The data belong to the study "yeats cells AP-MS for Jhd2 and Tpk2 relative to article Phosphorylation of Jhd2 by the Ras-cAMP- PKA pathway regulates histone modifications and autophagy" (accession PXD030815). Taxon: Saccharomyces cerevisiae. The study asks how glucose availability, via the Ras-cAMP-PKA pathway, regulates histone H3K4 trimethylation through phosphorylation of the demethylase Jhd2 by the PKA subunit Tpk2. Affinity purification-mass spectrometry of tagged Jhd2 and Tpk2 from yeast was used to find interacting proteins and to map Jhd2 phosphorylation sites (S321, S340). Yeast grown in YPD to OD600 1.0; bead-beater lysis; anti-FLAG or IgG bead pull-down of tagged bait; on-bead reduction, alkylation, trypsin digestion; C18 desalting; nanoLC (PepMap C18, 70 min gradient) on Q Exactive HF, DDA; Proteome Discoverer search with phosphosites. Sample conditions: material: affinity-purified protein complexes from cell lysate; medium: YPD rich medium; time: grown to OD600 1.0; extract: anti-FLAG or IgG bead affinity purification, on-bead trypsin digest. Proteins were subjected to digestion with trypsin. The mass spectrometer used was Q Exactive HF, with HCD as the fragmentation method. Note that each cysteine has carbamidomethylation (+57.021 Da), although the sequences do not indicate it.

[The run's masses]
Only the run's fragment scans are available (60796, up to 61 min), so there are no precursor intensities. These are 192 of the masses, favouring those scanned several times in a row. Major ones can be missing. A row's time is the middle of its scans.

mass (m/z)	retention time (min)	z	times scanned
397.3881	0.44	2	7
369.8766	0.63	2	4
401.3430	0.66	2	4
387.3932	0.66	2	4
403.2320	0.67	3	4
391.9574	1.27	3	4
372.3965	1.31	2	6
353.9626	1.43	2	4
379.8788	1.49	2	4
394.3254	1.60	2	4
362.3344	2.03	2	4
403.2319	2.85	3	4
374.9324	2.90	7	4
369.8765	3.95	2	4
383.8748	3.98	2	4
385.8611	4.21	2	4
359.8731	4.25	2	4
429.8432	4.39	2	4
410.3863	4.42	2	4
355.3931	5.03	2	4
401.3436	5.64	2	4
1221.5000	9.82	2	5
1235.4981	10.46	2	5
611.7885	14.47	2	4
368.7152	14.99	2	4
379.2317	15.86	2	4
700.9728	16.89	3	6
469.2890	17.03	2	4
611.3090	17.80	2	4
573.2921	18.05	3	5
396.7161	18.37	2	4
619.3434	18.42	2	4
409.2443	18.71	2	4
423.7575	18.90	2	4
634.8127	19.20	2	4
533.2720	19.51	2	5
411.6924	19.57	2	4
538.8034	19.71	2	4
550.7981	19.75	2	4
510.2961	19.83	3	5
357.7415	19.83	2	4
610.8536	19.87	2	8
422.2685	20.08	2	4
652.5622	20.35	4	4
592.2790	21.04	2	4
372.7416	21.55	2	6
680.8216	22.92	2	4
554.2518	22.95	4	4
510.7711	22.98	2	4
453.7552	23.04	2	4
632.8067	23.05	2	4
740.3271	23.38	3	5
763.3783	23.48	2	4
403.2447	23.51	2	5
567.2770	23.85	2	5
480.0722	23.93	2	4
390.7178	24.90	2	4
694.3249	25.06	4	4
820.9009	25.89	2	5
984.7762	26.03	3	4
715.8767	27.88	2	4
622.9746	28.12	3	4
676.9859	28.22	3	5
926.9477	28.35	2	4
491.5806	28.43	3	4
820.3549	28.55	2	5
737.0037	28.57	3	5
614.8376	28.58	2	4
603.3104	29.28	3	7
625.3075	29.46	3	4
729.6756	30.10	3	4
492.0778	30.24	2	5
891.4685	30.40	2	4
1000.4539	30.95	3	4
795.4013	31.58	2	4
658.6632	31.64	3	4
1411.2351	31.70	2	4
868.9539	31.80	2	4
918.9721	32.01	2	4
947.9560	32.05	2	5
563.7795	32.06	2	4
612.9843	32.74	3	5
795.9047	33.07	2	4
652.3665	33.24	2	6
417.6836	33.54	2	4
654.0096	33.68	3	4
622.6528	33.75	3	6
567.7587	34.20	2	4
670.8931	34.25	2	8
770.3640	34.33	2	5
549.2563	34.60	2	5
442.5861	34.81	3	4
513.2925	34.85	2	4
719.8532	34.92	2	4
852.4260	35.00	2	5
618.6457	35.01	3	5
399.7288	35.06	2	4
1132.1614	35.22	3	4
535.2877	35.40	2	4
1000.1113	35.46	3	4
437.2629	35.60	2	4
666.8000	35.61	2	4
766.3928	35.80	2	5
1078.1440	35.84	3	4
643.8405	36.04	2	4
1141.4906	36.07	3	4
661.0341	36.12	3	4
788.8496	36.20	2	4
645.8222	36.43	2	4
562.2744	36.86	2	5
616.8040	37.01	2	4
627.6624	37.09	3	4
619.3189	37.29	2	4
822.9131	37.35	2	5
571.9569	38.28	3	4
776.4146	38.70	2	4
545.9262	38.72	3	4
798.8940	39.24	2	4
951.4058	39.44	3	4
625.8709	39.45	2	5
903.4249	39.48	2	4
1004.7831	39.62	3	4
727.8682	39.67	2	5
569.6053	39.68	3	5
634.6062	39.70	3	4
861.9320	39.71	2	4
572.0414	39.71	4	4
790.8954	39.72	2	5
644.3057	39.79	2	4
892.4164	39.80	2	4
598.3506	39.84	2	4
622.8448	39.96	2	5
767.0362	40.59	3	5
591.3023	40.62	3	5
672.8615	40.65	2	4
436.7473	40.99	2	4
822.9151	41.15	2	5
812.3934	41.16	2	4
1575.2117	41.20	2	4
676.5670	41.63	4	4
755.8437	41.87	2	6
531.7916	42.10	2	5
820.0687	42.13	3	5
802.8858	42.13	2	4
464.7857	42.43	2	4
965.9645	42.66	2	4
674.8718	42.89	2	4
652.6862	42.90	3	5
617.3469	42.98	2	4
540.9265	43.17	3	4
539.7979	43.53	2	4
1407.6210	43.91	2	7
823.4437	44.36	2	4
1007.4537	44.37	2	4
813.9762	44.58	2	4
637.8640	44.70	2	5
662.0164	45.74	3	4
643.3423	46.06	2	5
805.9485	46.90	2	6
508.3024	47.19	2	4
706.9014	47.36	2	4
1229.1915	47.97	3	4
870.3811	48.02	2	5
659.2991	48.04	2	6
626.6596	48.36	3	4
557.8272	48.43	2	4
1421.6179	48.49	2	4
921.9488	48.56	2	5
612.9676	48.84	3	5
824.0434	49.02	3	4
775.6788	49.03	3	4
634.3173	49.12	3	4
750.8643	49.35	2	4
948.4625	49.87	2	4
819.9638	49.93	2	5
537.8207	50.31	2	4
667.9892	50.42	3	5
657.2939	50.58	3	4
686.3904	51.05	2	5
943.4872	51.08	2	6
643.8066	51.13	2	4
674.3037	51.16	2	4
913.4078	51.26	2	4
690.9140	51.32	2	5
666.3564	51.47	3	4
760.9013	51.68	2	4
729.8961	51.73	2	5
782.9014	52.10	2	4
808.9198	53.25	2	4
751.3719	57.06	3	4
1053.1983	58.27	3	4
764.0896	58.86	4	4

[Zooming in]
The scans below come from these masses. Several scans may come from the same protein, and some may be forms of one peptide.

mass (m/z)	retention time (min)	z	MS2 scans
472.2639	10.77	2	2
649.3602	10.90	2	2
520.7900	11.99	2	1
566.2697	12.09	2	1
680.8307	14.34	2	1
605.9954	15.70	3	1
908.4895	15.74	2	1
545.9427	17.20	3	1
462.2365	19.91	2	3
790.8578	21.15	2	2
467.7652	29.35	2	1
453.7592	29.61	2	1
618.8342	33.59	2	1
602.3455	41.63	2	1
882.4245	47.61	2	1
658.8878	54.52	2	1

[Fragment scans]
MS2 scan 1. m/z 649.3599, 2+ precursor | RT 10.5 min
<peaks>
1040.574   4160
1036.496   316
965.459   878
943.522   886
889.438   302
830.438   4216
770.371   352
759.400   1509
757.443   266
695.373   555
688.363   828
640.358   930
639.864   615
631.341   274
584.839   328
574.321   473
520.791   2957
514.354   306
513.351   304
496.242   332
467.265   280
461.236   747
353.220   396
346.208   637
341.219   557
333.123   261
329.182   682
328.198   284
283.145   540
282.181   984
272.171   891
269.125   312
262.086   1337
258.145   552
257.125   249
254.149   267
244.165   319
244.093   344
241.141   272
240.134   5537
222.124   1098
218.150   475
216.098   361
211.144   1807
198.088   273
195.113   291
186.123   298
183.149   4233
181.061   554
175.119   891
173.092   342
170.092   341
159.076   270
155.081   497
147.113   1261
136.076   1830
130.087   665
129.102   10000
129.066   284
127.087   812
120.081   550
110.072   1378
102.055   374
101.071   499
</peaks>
Identified fragments: 147.11 = y1 | 218.15 = y2 | 346.21 = y3 | 461.24 = y4 | 574.32 = y5 | 688.36 = y6 | 759.40 = y7 | 830.44 = y8 | 943.52 = y9 | 1040.57 = y10 | 520.79 = y10++ | 584.84 = y11++ | 258.15 = b2 | 129.10 = y1-H2O | 130.09 = y1-NH3 | 328.20 = y3-H2O | 329.18 = y3-NH3 | 240.13 = b2-H2O | 102.06 = a1 | 640.36 = parent-H2O++ | 183.15 = internal PI-CO | 211.14 = internal PI | 216.10 = internal DQ-CO | 244.09 = internal DQ | 257.13 = internal AAN | 282.18 = internal PIA | 353.22 = internal PIAA | 467.27 = internal PIAAN | 101.07 = imm Q
Potential peptides: {"EKPIAANLDQAK": "99%"}
From: Uncharacterized protein YMR315W (YMR315W, Q04869)

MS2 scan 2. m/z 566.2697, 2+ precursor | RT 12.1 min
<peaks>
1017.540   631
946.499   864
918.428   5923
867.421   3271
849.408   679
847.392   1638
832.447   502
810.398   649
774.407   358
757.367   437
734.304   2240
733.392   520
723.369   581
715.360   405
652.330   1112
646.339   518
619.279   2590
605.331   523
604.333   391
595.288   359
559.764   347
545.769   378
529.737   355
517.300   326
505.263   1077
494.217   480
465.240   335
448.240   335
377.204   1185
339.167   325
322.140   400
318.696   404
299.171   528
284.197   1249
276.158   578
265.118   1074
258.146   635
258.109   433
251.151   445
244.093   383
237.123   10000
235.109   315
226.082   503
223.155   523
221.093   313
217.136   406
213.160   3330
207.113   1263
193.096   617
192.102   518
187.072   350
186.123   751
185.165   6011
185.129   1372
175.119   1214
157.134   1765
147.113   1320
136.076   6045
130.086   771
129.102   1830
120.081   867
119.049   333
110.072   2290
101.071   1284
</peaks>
Identified fragments: 147.11 = y1 | 276.16 = y2 | 377.20 = y3 | 448.24 = y4 | 505.26 = y5 | 652.33 = y6 | 723.37 = y7 | 810.40 = y8 | 867.42 = y9 | 265.12 = b2 | 322.14 = b3 | 129.10 = y1-H2O | 130.09 = y1-NH3 | 258.15 = y2-H2O | 849.41 = y9-H2O | 237.12 = a2 | 120.08 = imm F | 136.08 = imm Y
Potential peptides: {"TYGSAFGATEK": "99%"}
From: Uncharacterized protein YMR315W (YMR315W, Q04869)

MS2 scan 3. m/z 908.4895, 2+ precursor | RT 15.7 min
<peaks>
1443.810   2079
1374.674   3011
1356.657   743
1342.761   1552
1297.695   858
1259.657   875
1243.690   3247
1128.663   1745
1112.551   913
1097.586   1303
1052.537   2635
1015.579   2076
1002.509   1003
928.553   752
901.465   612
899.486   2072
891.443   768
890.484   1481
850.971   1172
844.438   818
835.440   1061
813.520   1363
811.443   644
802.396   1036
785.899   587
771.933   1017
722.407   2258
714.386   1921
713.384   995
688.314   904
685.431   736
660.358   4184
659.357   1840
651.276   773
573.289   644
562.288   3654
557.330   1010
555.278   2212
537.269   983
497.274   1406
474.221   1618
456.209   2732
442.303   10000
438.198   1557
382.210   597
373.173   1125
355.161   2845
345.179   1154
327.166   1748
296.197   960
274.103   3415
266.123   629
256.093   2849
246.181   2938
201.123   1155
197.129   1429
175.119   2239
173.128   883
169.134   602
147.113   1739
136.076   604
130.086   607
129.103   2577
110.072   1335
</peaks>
Identified fragments: 147.11 = y1 | 246.18 = y2 | 442.30 = y4 | 557.33 = y5 | 685.43 = y6 | 813.52 = y7 | 928.55 = y8 | 1015.58 = y9 | 1128.66 = y10 | 1243.69 = y11 | 1342.76 = y12 | 1443.81 = y13 | 722.41 = y13++ | 850.97 = y16++ | 274.10 = b3 | 373.17 = b4 | 474.22 = b5 | 573.29 = b6 | 688.31 = b7 | 1259.66 = b12 | 1374.67 = b13 | 785.90 = b15++ | 835.44 = b16++ | 129.10 = y1-H2O | 130.09 = y1-NH3 | 256.09 = b3-H2O | 355.16 = b4-H2O | 456.21 = b5-H2O | 555.28 = b6-H2O | 1356.66 = b13-H2O | 345.18 = a4 | 899.49 = parent-H2O++ | 169.13 = internal PV-CO | 173.13 = internal TV-CO | 197.13 = internal PV | 201.12 = internal TV | 296.20 = internal PVV
Potential peptides: {"N(+0.98)GTVTVDLSDKKDPVVK": "99%"}
From: Uncharacterized protein YMR315W (YMR315W, Q04869)

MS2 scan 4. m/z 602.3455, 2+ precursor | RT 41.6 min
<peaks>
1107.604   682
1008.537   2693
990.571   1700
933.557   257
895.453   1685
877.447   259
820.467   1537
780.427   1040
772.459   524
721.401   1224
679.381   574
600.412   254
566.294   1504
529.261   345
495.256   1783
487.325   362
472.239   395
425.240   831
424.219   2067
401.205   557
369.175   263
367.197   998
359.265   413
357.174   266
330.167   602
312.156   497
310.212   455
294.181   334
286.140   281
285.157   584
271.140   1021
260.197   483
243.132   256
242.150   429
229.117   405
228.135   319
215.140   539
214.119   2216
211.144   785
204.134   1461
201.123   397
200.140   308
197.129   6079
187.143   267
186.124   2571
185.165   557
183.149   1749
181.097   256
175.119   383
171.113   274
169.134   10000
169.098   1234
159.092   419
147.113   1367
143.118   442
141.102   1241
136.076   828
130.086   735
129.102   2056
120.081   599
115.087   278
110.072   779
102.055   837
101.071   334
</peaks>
Identified fragments: 175.12 = y1 | 721.40 = y7 | 820.47 = y8 | 933.56 = y9 | 990.57 = y10 | 214.12 = b2 | 271.14 = b3 | 367.20 = b4-NH3 | 186.12 = a2 | 120.08 = imm F
Potential peptides: {"NVGIVGTGIFAR": "80%", "another sequence or form": "20%"}
From: Uncharacterized protein YMR315W (YMR315W, Q04869), if the peptide is right

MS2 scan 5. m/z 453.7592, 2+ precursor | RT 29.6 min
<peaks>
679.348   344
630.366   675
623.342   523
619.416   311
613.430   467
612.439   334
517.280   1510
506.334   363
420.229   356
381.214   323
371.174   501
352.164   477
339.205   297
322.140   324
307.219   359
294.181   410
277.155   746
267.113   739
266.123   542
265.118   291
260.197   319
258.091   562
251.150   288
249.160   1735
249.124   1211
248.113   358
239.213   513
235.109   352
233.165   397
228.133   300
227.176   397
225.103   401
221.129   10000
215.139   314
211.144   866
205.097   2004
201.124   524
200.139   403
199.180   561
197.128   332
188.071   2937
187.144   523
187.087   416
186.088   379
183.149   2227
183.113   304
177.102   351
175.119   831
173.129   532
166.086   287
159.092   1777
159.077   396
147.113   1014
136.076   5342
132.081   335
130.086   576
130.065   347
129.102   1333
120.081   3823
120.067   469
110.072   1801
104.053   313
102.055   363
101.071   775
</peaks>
Identified fragments: 147.11 = y1 | 260.20 = y2 | 420.23 = y3 | 517.28 = y4 | 630.37 = y5 | 277.16 = b2 | 129.10 = y1-H2O | 130.09 = y1-NH3 | 249.16 = a2 | 371.17 = internal LPC | 136.08 = imm Y
Potential peptides: {"LYLPCIK": "80%", "another sequence or form": "20%"}
From: Uncharacterized protein YMR315W (YMR315W, Q04869), if the peptide is right

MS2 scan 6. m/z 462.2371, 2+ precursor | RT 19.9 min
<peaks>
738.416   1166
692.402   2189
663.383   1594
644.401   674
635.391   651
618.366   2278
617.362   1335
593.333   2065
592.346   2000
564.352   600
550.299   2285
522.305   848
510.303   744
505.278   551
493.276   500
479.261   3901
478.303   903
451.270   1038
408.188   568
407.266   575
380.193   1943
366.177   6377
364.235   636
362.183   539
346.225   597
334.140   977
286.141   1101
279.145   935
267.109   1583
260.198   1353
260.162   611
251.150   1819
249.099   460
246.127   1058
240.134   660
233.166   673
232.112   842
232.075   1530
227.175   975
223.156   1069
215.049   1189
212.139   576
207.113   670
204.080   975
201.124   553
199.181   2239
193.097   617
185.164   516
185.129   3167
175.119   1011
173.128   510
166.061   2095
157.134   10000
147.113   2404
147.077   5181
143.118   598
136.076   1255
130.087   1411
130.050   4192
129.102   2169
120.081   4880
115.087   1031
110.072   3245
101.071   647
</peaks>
Identified fragments: 147.11 = y1 | 260.20 = y2 | 407.27 = y3 | 478.30 = y4 | 593.33 = y5 | 692.40 = y6 | 232.08 = b2 | 129.10 = y1-H2O | 130.09 = y1-NH3 | 204.08 = a2 | 120.08 = imm F
Potential peptides: {"ACVDAFLK": "99%"}
From: Uncharacterized protein YMR315W (YMR315W, Q04869)

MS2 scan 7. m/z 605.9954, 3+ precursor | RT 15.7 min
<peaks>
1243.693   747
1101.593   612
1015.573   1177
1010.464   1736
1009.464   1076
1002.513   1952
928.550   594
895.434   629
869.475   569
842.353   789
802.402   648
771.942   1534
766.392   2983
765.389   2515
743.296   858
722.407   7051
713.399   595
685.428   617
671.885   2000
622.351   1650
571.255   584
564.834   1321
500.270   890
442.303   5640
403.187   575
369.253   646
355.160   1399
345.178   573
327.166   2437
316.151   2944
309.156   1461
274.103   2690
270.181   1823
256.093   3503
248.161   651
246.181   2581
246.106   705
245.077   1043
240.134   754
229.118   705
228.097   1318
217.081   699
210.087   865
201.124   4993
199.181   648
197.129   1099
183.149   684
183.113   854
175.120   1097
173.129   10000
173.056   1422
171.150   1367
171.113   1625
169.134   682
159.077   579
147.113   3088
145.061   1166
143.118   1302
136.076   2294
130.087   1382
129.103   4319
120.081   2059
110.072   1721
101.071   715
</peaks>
Same neutral mass as scan 3, at another charge and at about the same time. Recurring here: scan 3's y1, y2, y4, y6, y8, y9, y11 and y13++.
Identified fragments: 147.11 = y1 | 246.18 = y2 | 173.13 = y3++ | 442.30 = y4 | 685.43 = y6 | 928.55 = y8 | 1015.57 = y9 | 564.83 = y10++ | 1243.69 = y11 | 622.35 = y11++ | 671.89 = y12++ | 722.41 = y13++ | 771.94 = y14++ | 173.06 = b2 | 274.10 = b3 | 129.10 = y1-H2O | 130.09 = y1-NH3 | 713.40 = y13-H2O++ | 256.09 = b3-H2O | 355.16 = b4-H2O | 145.06 = a2 | 246.11 = a3 | 159.08 = internal GT | 169.13 = internal PV-CO | 183.11 = internal TV-H2O | 197.13 = internal PV | 201.12 = internal TV | 229.12 = internal DL | 316.15 = internal TVD
Potential peptides: {"N(+0.98)GTVTVDLSDKKDPVVK": "98%"}
From: Uncharacterized protein YMR315W (YMR315W, Q04869)

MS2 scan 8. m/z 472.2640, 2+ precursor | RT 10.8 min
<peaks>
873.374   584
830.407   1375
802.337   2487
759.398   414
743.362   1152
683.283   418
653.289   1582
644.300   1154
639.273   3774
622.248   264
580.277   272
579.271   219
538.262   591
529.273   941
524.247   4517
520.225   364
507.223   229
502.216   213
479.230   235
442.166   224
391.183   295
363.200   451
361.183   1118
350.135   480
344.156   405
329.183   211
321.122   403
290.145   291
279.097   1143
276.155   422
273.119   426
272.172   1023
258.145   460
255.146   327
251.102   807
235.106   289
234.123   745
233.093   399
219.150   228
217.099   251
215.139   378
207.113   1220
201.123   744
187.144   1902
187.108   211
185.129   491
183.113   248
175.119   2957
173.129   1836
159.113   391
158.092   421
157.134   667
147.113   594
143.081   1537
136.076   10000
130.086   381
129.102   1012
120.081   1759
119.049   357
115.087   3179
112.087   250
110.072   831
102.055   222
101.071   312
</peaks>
Identified fragments: -
Potential peptides: not identified

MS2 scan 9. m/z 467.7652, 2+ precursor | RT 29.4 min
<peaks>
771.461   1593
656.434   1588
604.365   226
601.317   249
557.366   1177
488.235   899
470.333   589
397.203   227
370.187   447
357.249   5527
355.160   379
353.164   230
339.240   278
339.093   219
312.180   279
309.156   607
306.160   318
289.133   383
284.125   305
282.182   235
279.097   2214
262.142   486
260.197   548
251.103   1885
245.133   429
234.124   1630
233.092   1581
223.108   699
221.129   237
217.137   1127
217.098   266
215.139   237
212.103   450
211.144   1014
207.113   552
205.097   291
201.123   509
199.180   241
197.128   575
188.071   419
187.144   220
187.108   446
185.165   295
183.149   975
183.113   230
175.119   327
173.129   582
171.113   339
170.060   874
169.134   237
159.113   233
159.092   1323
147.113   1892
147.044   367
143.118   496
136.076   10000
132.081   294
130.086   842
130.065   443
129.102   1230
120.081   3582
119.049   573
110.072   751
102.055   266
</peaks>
Identified fragments: 147.11 = y1 | 260.20 = y2 | 357.25 = y3 | 470.33 = y4 | 557.37 = y5 | 656.43 = y6 | 771.46 = y7 | 279.10 = b2 | 129.10 = y1-H2O | 130.09 = y1-NH3 | 339.24 = y3-H2O | 251.10 = a2 | 159.11 = internal VS-CO | 173.13 = internal SL-CO | 183.11 = internal SL-H2O | 183.15 = internal LP-CO | 187.11 = internal VS | 201.12 = internal SL | 211.14 = internal LP | 136.08 = imm Y
Potential peptides: {"YDVSLPLK": "99%"}
From: D-2-hydroxyglutarate--pyruvate transhydrogenase DLD2 (DLD2, P46681)

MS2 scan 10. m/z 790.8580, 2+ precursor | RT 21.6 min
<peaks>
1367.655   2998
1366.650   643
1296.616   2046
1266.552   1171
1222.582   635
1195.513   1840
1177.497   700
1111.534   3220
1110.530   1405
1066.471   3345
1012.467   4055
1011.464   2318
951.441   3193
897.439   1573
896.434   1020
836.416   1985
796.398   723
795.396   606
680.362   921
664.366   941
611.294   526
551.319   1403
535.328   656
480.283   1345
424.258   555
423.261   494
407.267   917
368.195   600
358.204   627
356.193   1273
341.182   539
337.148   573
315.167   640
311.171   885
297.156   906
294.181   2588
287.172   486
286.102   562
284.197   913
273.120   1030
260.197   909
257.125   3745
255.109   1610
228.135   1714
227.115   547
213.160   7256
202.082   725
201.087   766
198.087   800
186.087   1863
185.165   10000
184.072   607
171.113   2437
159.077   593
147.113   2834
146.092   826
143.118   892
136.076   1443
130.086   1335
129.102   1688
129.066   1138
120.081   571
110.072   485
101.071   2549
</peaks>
Identified fragments: 147.11 = y1 | 294.18 = y2 | 407.27 = y3 | 535.33 = y4 | 664.37 = y5 | 836.42 = y7 | 951.44 = y8 | 1066.47 = y9 | 1195.51 = y10 | 1266.55 = y11 | 171.11 = b2 | 228.14 = b3 | 315.17 = b4 | 129.10 = y1-H2O | 130.09 = y1-NH3 | 1177.50 = y10-H2O | 297.16 = b4-H2O | 368.20 = b5-H2O | 143.12 = a2 | 287.17 = a4 | 184.07 = internal GGS-H2O | 202.08 = internal GGS | 273.12 = internal GGSA | 101.07 = imm Q | 120.08 = imm F
Potential peptides: {"LGGSAEDN(+0.98)GDEQIFK": "99%"}
From: Uncharacterized protein YMR315W (YMR315W, Q04869)

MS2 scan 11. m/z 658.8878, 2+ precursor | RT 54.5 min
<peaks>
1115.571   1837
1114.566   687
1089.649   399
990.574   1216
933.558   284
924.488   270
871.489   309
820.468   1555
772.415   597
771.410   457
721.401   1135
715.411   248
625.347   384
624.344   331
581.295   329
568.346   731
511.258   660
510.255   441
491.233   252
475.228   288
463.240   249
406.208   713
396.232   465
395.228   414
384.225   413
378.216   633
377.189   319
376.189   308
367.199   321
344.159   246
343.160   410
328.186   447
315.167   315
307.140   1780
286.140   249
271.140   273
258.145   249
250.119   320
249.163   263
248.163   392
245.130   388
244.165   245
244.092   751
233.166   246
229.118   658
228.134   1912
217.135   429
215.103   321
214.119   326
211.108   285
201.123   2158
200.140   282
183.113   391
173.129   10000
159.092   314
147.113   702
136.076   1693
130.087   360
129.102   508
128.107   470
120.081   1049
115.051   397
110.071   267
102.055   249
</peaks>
Identified fragments: 721.40 = y7 | 820.47 = y8 | 933.56 = y9 | 990.57 = y10 | 1089.65 = y11 | 228.13 = b2 | 384.23 = b4 | 211.11 = b2-NH3 | 367.20 = b4-NH3 | 200.14 = a2 | 120.08 = imm F
Potential peptides: {"LNVGIVGTGIFAR": "90%"}
From: Uncharacterized protein YMR315W (YMR315W, Q04869)

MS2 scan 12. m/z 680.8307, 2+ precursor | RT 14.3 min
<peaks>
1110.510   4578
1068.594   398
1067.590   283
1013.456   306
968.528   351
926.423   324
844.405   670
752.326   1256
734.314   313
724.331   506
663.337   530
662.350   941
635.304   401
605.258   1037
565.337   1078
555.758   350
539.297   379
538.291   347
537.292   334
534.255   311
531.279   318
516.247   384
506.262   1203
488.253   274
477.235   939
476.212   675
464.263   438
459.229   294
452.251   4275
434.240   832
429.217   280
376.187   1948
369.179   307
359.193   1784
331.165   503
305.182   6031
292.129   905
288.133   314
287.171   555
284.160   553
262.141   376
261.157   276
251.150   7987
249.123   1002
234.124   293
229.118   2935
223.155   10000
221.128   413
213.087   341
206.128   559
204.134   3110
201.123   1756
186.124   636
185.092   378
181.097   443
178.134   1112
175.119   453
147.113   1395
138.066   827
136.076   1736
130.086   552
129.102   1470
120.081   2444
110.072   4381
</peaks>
Identified fragments: 147.11 = y1 | 262.14 = y2 | 359.19 = y3 | 506.26 = y4 | 635.30 = y5 | 926.42 = y7 | 1013.46 = y8 | 1110.51 = y9 | 555.76 = y9++ | 251.15 = b2 | 129.10 = y1-H2O | 130.09 = y1-NH3 | 488.25 = y4-H2O | 223.16 = a2 | 185.09 = internal PS | 213.09 = internal PD | 292.13 = internal YQ | 476.21 = internal PSYQ | 605.26 = internal PSYQE | 752.33 = internal PSYQEF | 110.07 = imm H | 120.08 = imm F | 136.08 = imm Y
Potential peptides: {"HLPSYQEFPDK": "99%"}
From: Uncharacterized protein YMR315W (YMR315W, Q04869)

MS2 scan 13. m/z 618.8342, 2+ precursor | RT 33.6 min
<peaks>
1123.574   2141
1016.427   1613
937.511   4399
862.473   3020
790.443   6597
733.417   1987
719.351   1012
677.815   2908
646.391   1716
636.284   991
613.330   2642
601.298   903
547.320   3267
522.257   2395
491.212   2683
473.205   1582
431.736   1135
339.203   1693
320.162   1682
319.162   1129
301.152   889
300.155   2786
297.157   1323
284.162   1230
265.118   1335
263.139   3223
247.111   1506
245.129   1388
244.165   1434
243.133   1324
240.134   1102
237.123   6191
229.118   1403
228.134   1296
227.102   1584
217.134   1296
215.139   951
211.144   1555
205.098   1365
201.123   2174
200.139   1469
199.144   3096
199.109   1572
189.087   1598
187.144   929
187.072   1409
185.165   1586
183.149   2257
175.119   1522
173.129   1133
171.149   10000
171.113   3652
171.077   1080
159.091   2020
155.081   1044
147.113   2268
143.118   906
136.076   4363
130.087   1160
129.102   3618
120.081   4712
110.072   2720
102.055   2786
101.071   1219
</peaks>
Identified fragments: 175.12 = y1 | 547.32 = y5 | 646.39 = y6 | 733.42 = y7 | 790.44 = y8 | 937.51 = y9 | 1123.57 = y11 | 171.11 = b2 | 300.16 = b3 | 143.12 = a2 | 102.06 = imm E | 120.08 = imm F
Potential peptides: {"LGEFGSVSALTR": "99%"}
From: Uncharacterized protein YMR315W (YMR315W, Q04869)

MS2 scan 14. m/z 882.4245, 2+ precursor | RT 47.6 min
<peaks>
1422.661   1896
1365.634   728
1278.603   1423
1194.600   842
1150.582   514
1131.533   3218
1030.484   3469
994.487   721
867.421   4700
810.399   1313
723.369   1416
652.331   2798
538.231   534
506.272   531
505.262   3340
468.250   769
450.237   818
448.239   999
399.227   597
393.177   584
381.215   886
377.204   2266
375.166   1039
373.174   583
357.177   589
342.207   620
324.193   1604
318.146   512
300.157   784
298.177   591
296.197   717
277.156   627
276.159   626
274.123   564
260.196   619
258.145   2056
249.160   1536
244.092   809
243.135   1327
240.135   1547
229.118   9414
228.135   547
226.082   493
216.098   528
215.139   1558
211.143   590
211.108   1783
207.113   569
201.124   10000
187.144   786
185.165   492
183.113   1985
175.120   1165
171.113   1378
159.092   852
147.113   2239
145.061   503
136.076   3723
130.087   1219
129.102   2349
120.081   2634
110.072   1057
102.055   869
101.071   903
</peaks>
Compared with scan 2, the neutral mass is about 632.31 Da heavier. Shared peaks include scan 2's y2, y3, y4, y5, y6, y7, y8 and y9.
Identified fragments: 147.11 = y1 | 276.16 = y2 | 377.20 = y3 | 448.24 = y4 | 505.26 = y5 | 652.33 = y6 | 723.37 = y7 | 810.40 = y8 | 867.42 = y9 | 1030.48 = y10 | 1131.53 = y11 | 1278.60 = y12 | 1365.63 = y13 | 1422.66 = y14 | 229.12 = b2 | 399.23 = b4 | 129.10 = y1-H2O | 130.09 = y1-NH3 | 258.15 = y2-H2O | 211.11 = b2-H2O | 324.19 = b3-H2O | 381.22 = b4-H2O | 468.25 = b5-H2O | 102.06 = a1 | 201.12 = a2 | 145.06 = internal GS | 171.11 = internal IG | 216.10 = internal GSA | 393.18 = internal GSFT | 120.08 = imm F | 136.08 = imm Y
Potential peptides: {"EVIGSFTYGSAFGATEK": "99%"}
From: Uncharacterized protein YMR315W (YMR315W, Q04869)

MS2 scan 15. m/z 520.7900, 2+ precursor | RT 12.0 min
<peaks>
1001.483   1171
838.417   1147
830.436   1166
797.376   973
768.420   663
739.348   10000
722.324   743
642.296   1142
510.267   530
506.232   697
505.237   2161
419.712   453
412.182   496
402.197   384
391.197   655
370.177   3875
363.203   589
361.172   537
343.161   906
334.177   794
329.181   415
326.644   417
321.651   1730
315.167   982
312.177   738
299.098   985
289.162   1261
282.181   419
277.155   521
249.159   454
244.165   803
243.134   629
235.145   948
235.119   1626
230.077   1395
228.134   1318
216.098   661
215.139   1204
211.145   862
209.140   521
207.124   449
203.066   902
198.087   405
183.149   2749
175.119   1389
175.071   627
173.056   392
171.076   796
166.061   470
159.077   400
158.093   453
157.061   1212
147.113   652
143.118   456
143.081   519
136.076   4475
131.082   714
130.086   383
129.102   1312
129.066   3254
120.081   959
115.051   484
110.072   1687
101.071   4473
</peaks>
Identified fragments: 147.11 = y1 | 830.44 = y8 | 211.15 = b2 | 282.18 = b3 | 129.10 = y1-H2O | 130.09 = y1-NH3 | 329.18 = y3-NH3 | 183.15 = a2 | 101.07 = imm Q
Potential peptides: {"PIAANLDQAK": "30%", "another sequence or form": "70%"}
From: Uncharacterized protein YMR315W (YMR315W, Q04869), if the peptide is right

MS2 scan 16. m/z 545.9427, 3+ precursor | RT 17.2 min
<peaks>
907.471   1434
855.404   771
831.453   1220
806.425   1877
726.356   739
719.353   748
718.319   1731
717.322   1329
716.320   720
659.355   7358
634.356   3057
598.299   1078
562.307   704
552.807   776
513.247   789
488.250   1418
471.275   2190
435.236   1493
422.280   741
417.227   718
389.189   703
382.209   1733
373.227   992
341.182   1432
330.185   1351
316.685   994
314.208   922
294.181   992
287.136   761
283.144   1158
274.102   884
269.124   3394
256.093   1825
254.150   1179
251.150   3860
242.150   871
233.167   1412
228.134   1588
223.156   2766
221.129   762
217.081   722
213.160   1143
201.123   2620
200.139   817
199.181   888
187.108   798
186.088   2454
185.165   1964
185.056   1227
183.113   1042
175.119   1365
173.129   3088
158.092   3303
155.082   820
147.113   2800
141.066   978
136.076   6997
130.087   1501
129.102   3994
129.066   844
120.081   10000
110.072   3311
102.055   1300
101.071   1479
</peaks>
Relative to scan 12, the neutral mass is about 275.16 Da heavier. Recurring here: that scan's b2 and y1. Moved by the same mass: that scan's y3 to 634.36 (y5 here).
Identified fragments: 147.11 = y1 | 294.18 = y2 | 422.28 = y3 | 634.36 = y5 | 251.15 = b2 | 435.24 = b4 | 598.30 = b5 | 726.36 = b6 | 855.40 = b7 | 129.10 = y1-H2O | 130.09 = y1-NH3 | 382.21 = y6-H2O++ | 417.23 = b4-H2O | 223.16 = a2 | 341.18 = internal PDK | 488.25 = internal FPDK | 101.07 = imm Q | 102.06 = imm E | 110.07 = imm H | 120.08 = imm F | 136.08 = imm Y
Potential peptides: {"HLPSYQEFPDKFK": "99%"}
From: Uncharacterized protein YMR315W (YMR315W, Q04869)

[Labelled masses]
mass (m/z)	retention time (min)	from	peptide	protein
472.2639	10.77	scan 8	not assigned	-
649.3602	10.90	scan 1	EKPIAANLDQAK	YMR315W
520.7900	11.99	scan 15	PIAANLDQAK (only a guess)	YMR315W, if the peptide is right
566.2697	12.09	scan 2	TYGSAFGATEK	YMR315W
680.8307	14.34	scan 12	HLPSYQEFPDK	YMR315W
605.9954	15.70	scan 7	N(+0.98)GTVTVDLSDKKDPVVK	YMR315W
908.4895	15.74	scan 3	N(+0.98)GTVTVDLSDKKDPVVK	YMR315W
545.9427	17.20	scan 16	HLPSYQEFPDKFK	YMR315W
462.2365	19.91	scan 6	ACVDAFLK	YMR315W
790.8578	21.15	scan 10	LGGSAEDN(+0.98)GDEQIFK	YMR315W
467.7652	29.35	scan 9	YDVSLPLK	DLD2
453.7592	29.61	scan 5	LYLPCIK (uncertain)	YMR315W, if the peptide is right
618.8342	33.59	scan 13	LGEFGSVSALTR	YMR315W
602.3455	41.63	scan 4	NVGIVGTGIFAR (uncertain)	YMR315W, if the peptide is right
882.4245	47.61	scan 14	EVIGSFTYGSAFGATEK	YMR315W
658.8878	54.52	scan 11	LNVGIVGTGIFAR	YMR315W

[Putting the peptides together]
- Scans 1, 2, 3, 6, 7, 10, 11, 12, 13, 14 and 16: 10 peptides of Uncharacterized protein YMR315W (YMR315W, Q04869). These scans cover residues 4-16, 19-31, 99-110, 196-207, 229-245, 255-271, 274-288 and 328-335 of its 349 residues. Scans 4, 5 and 15 may belong here too.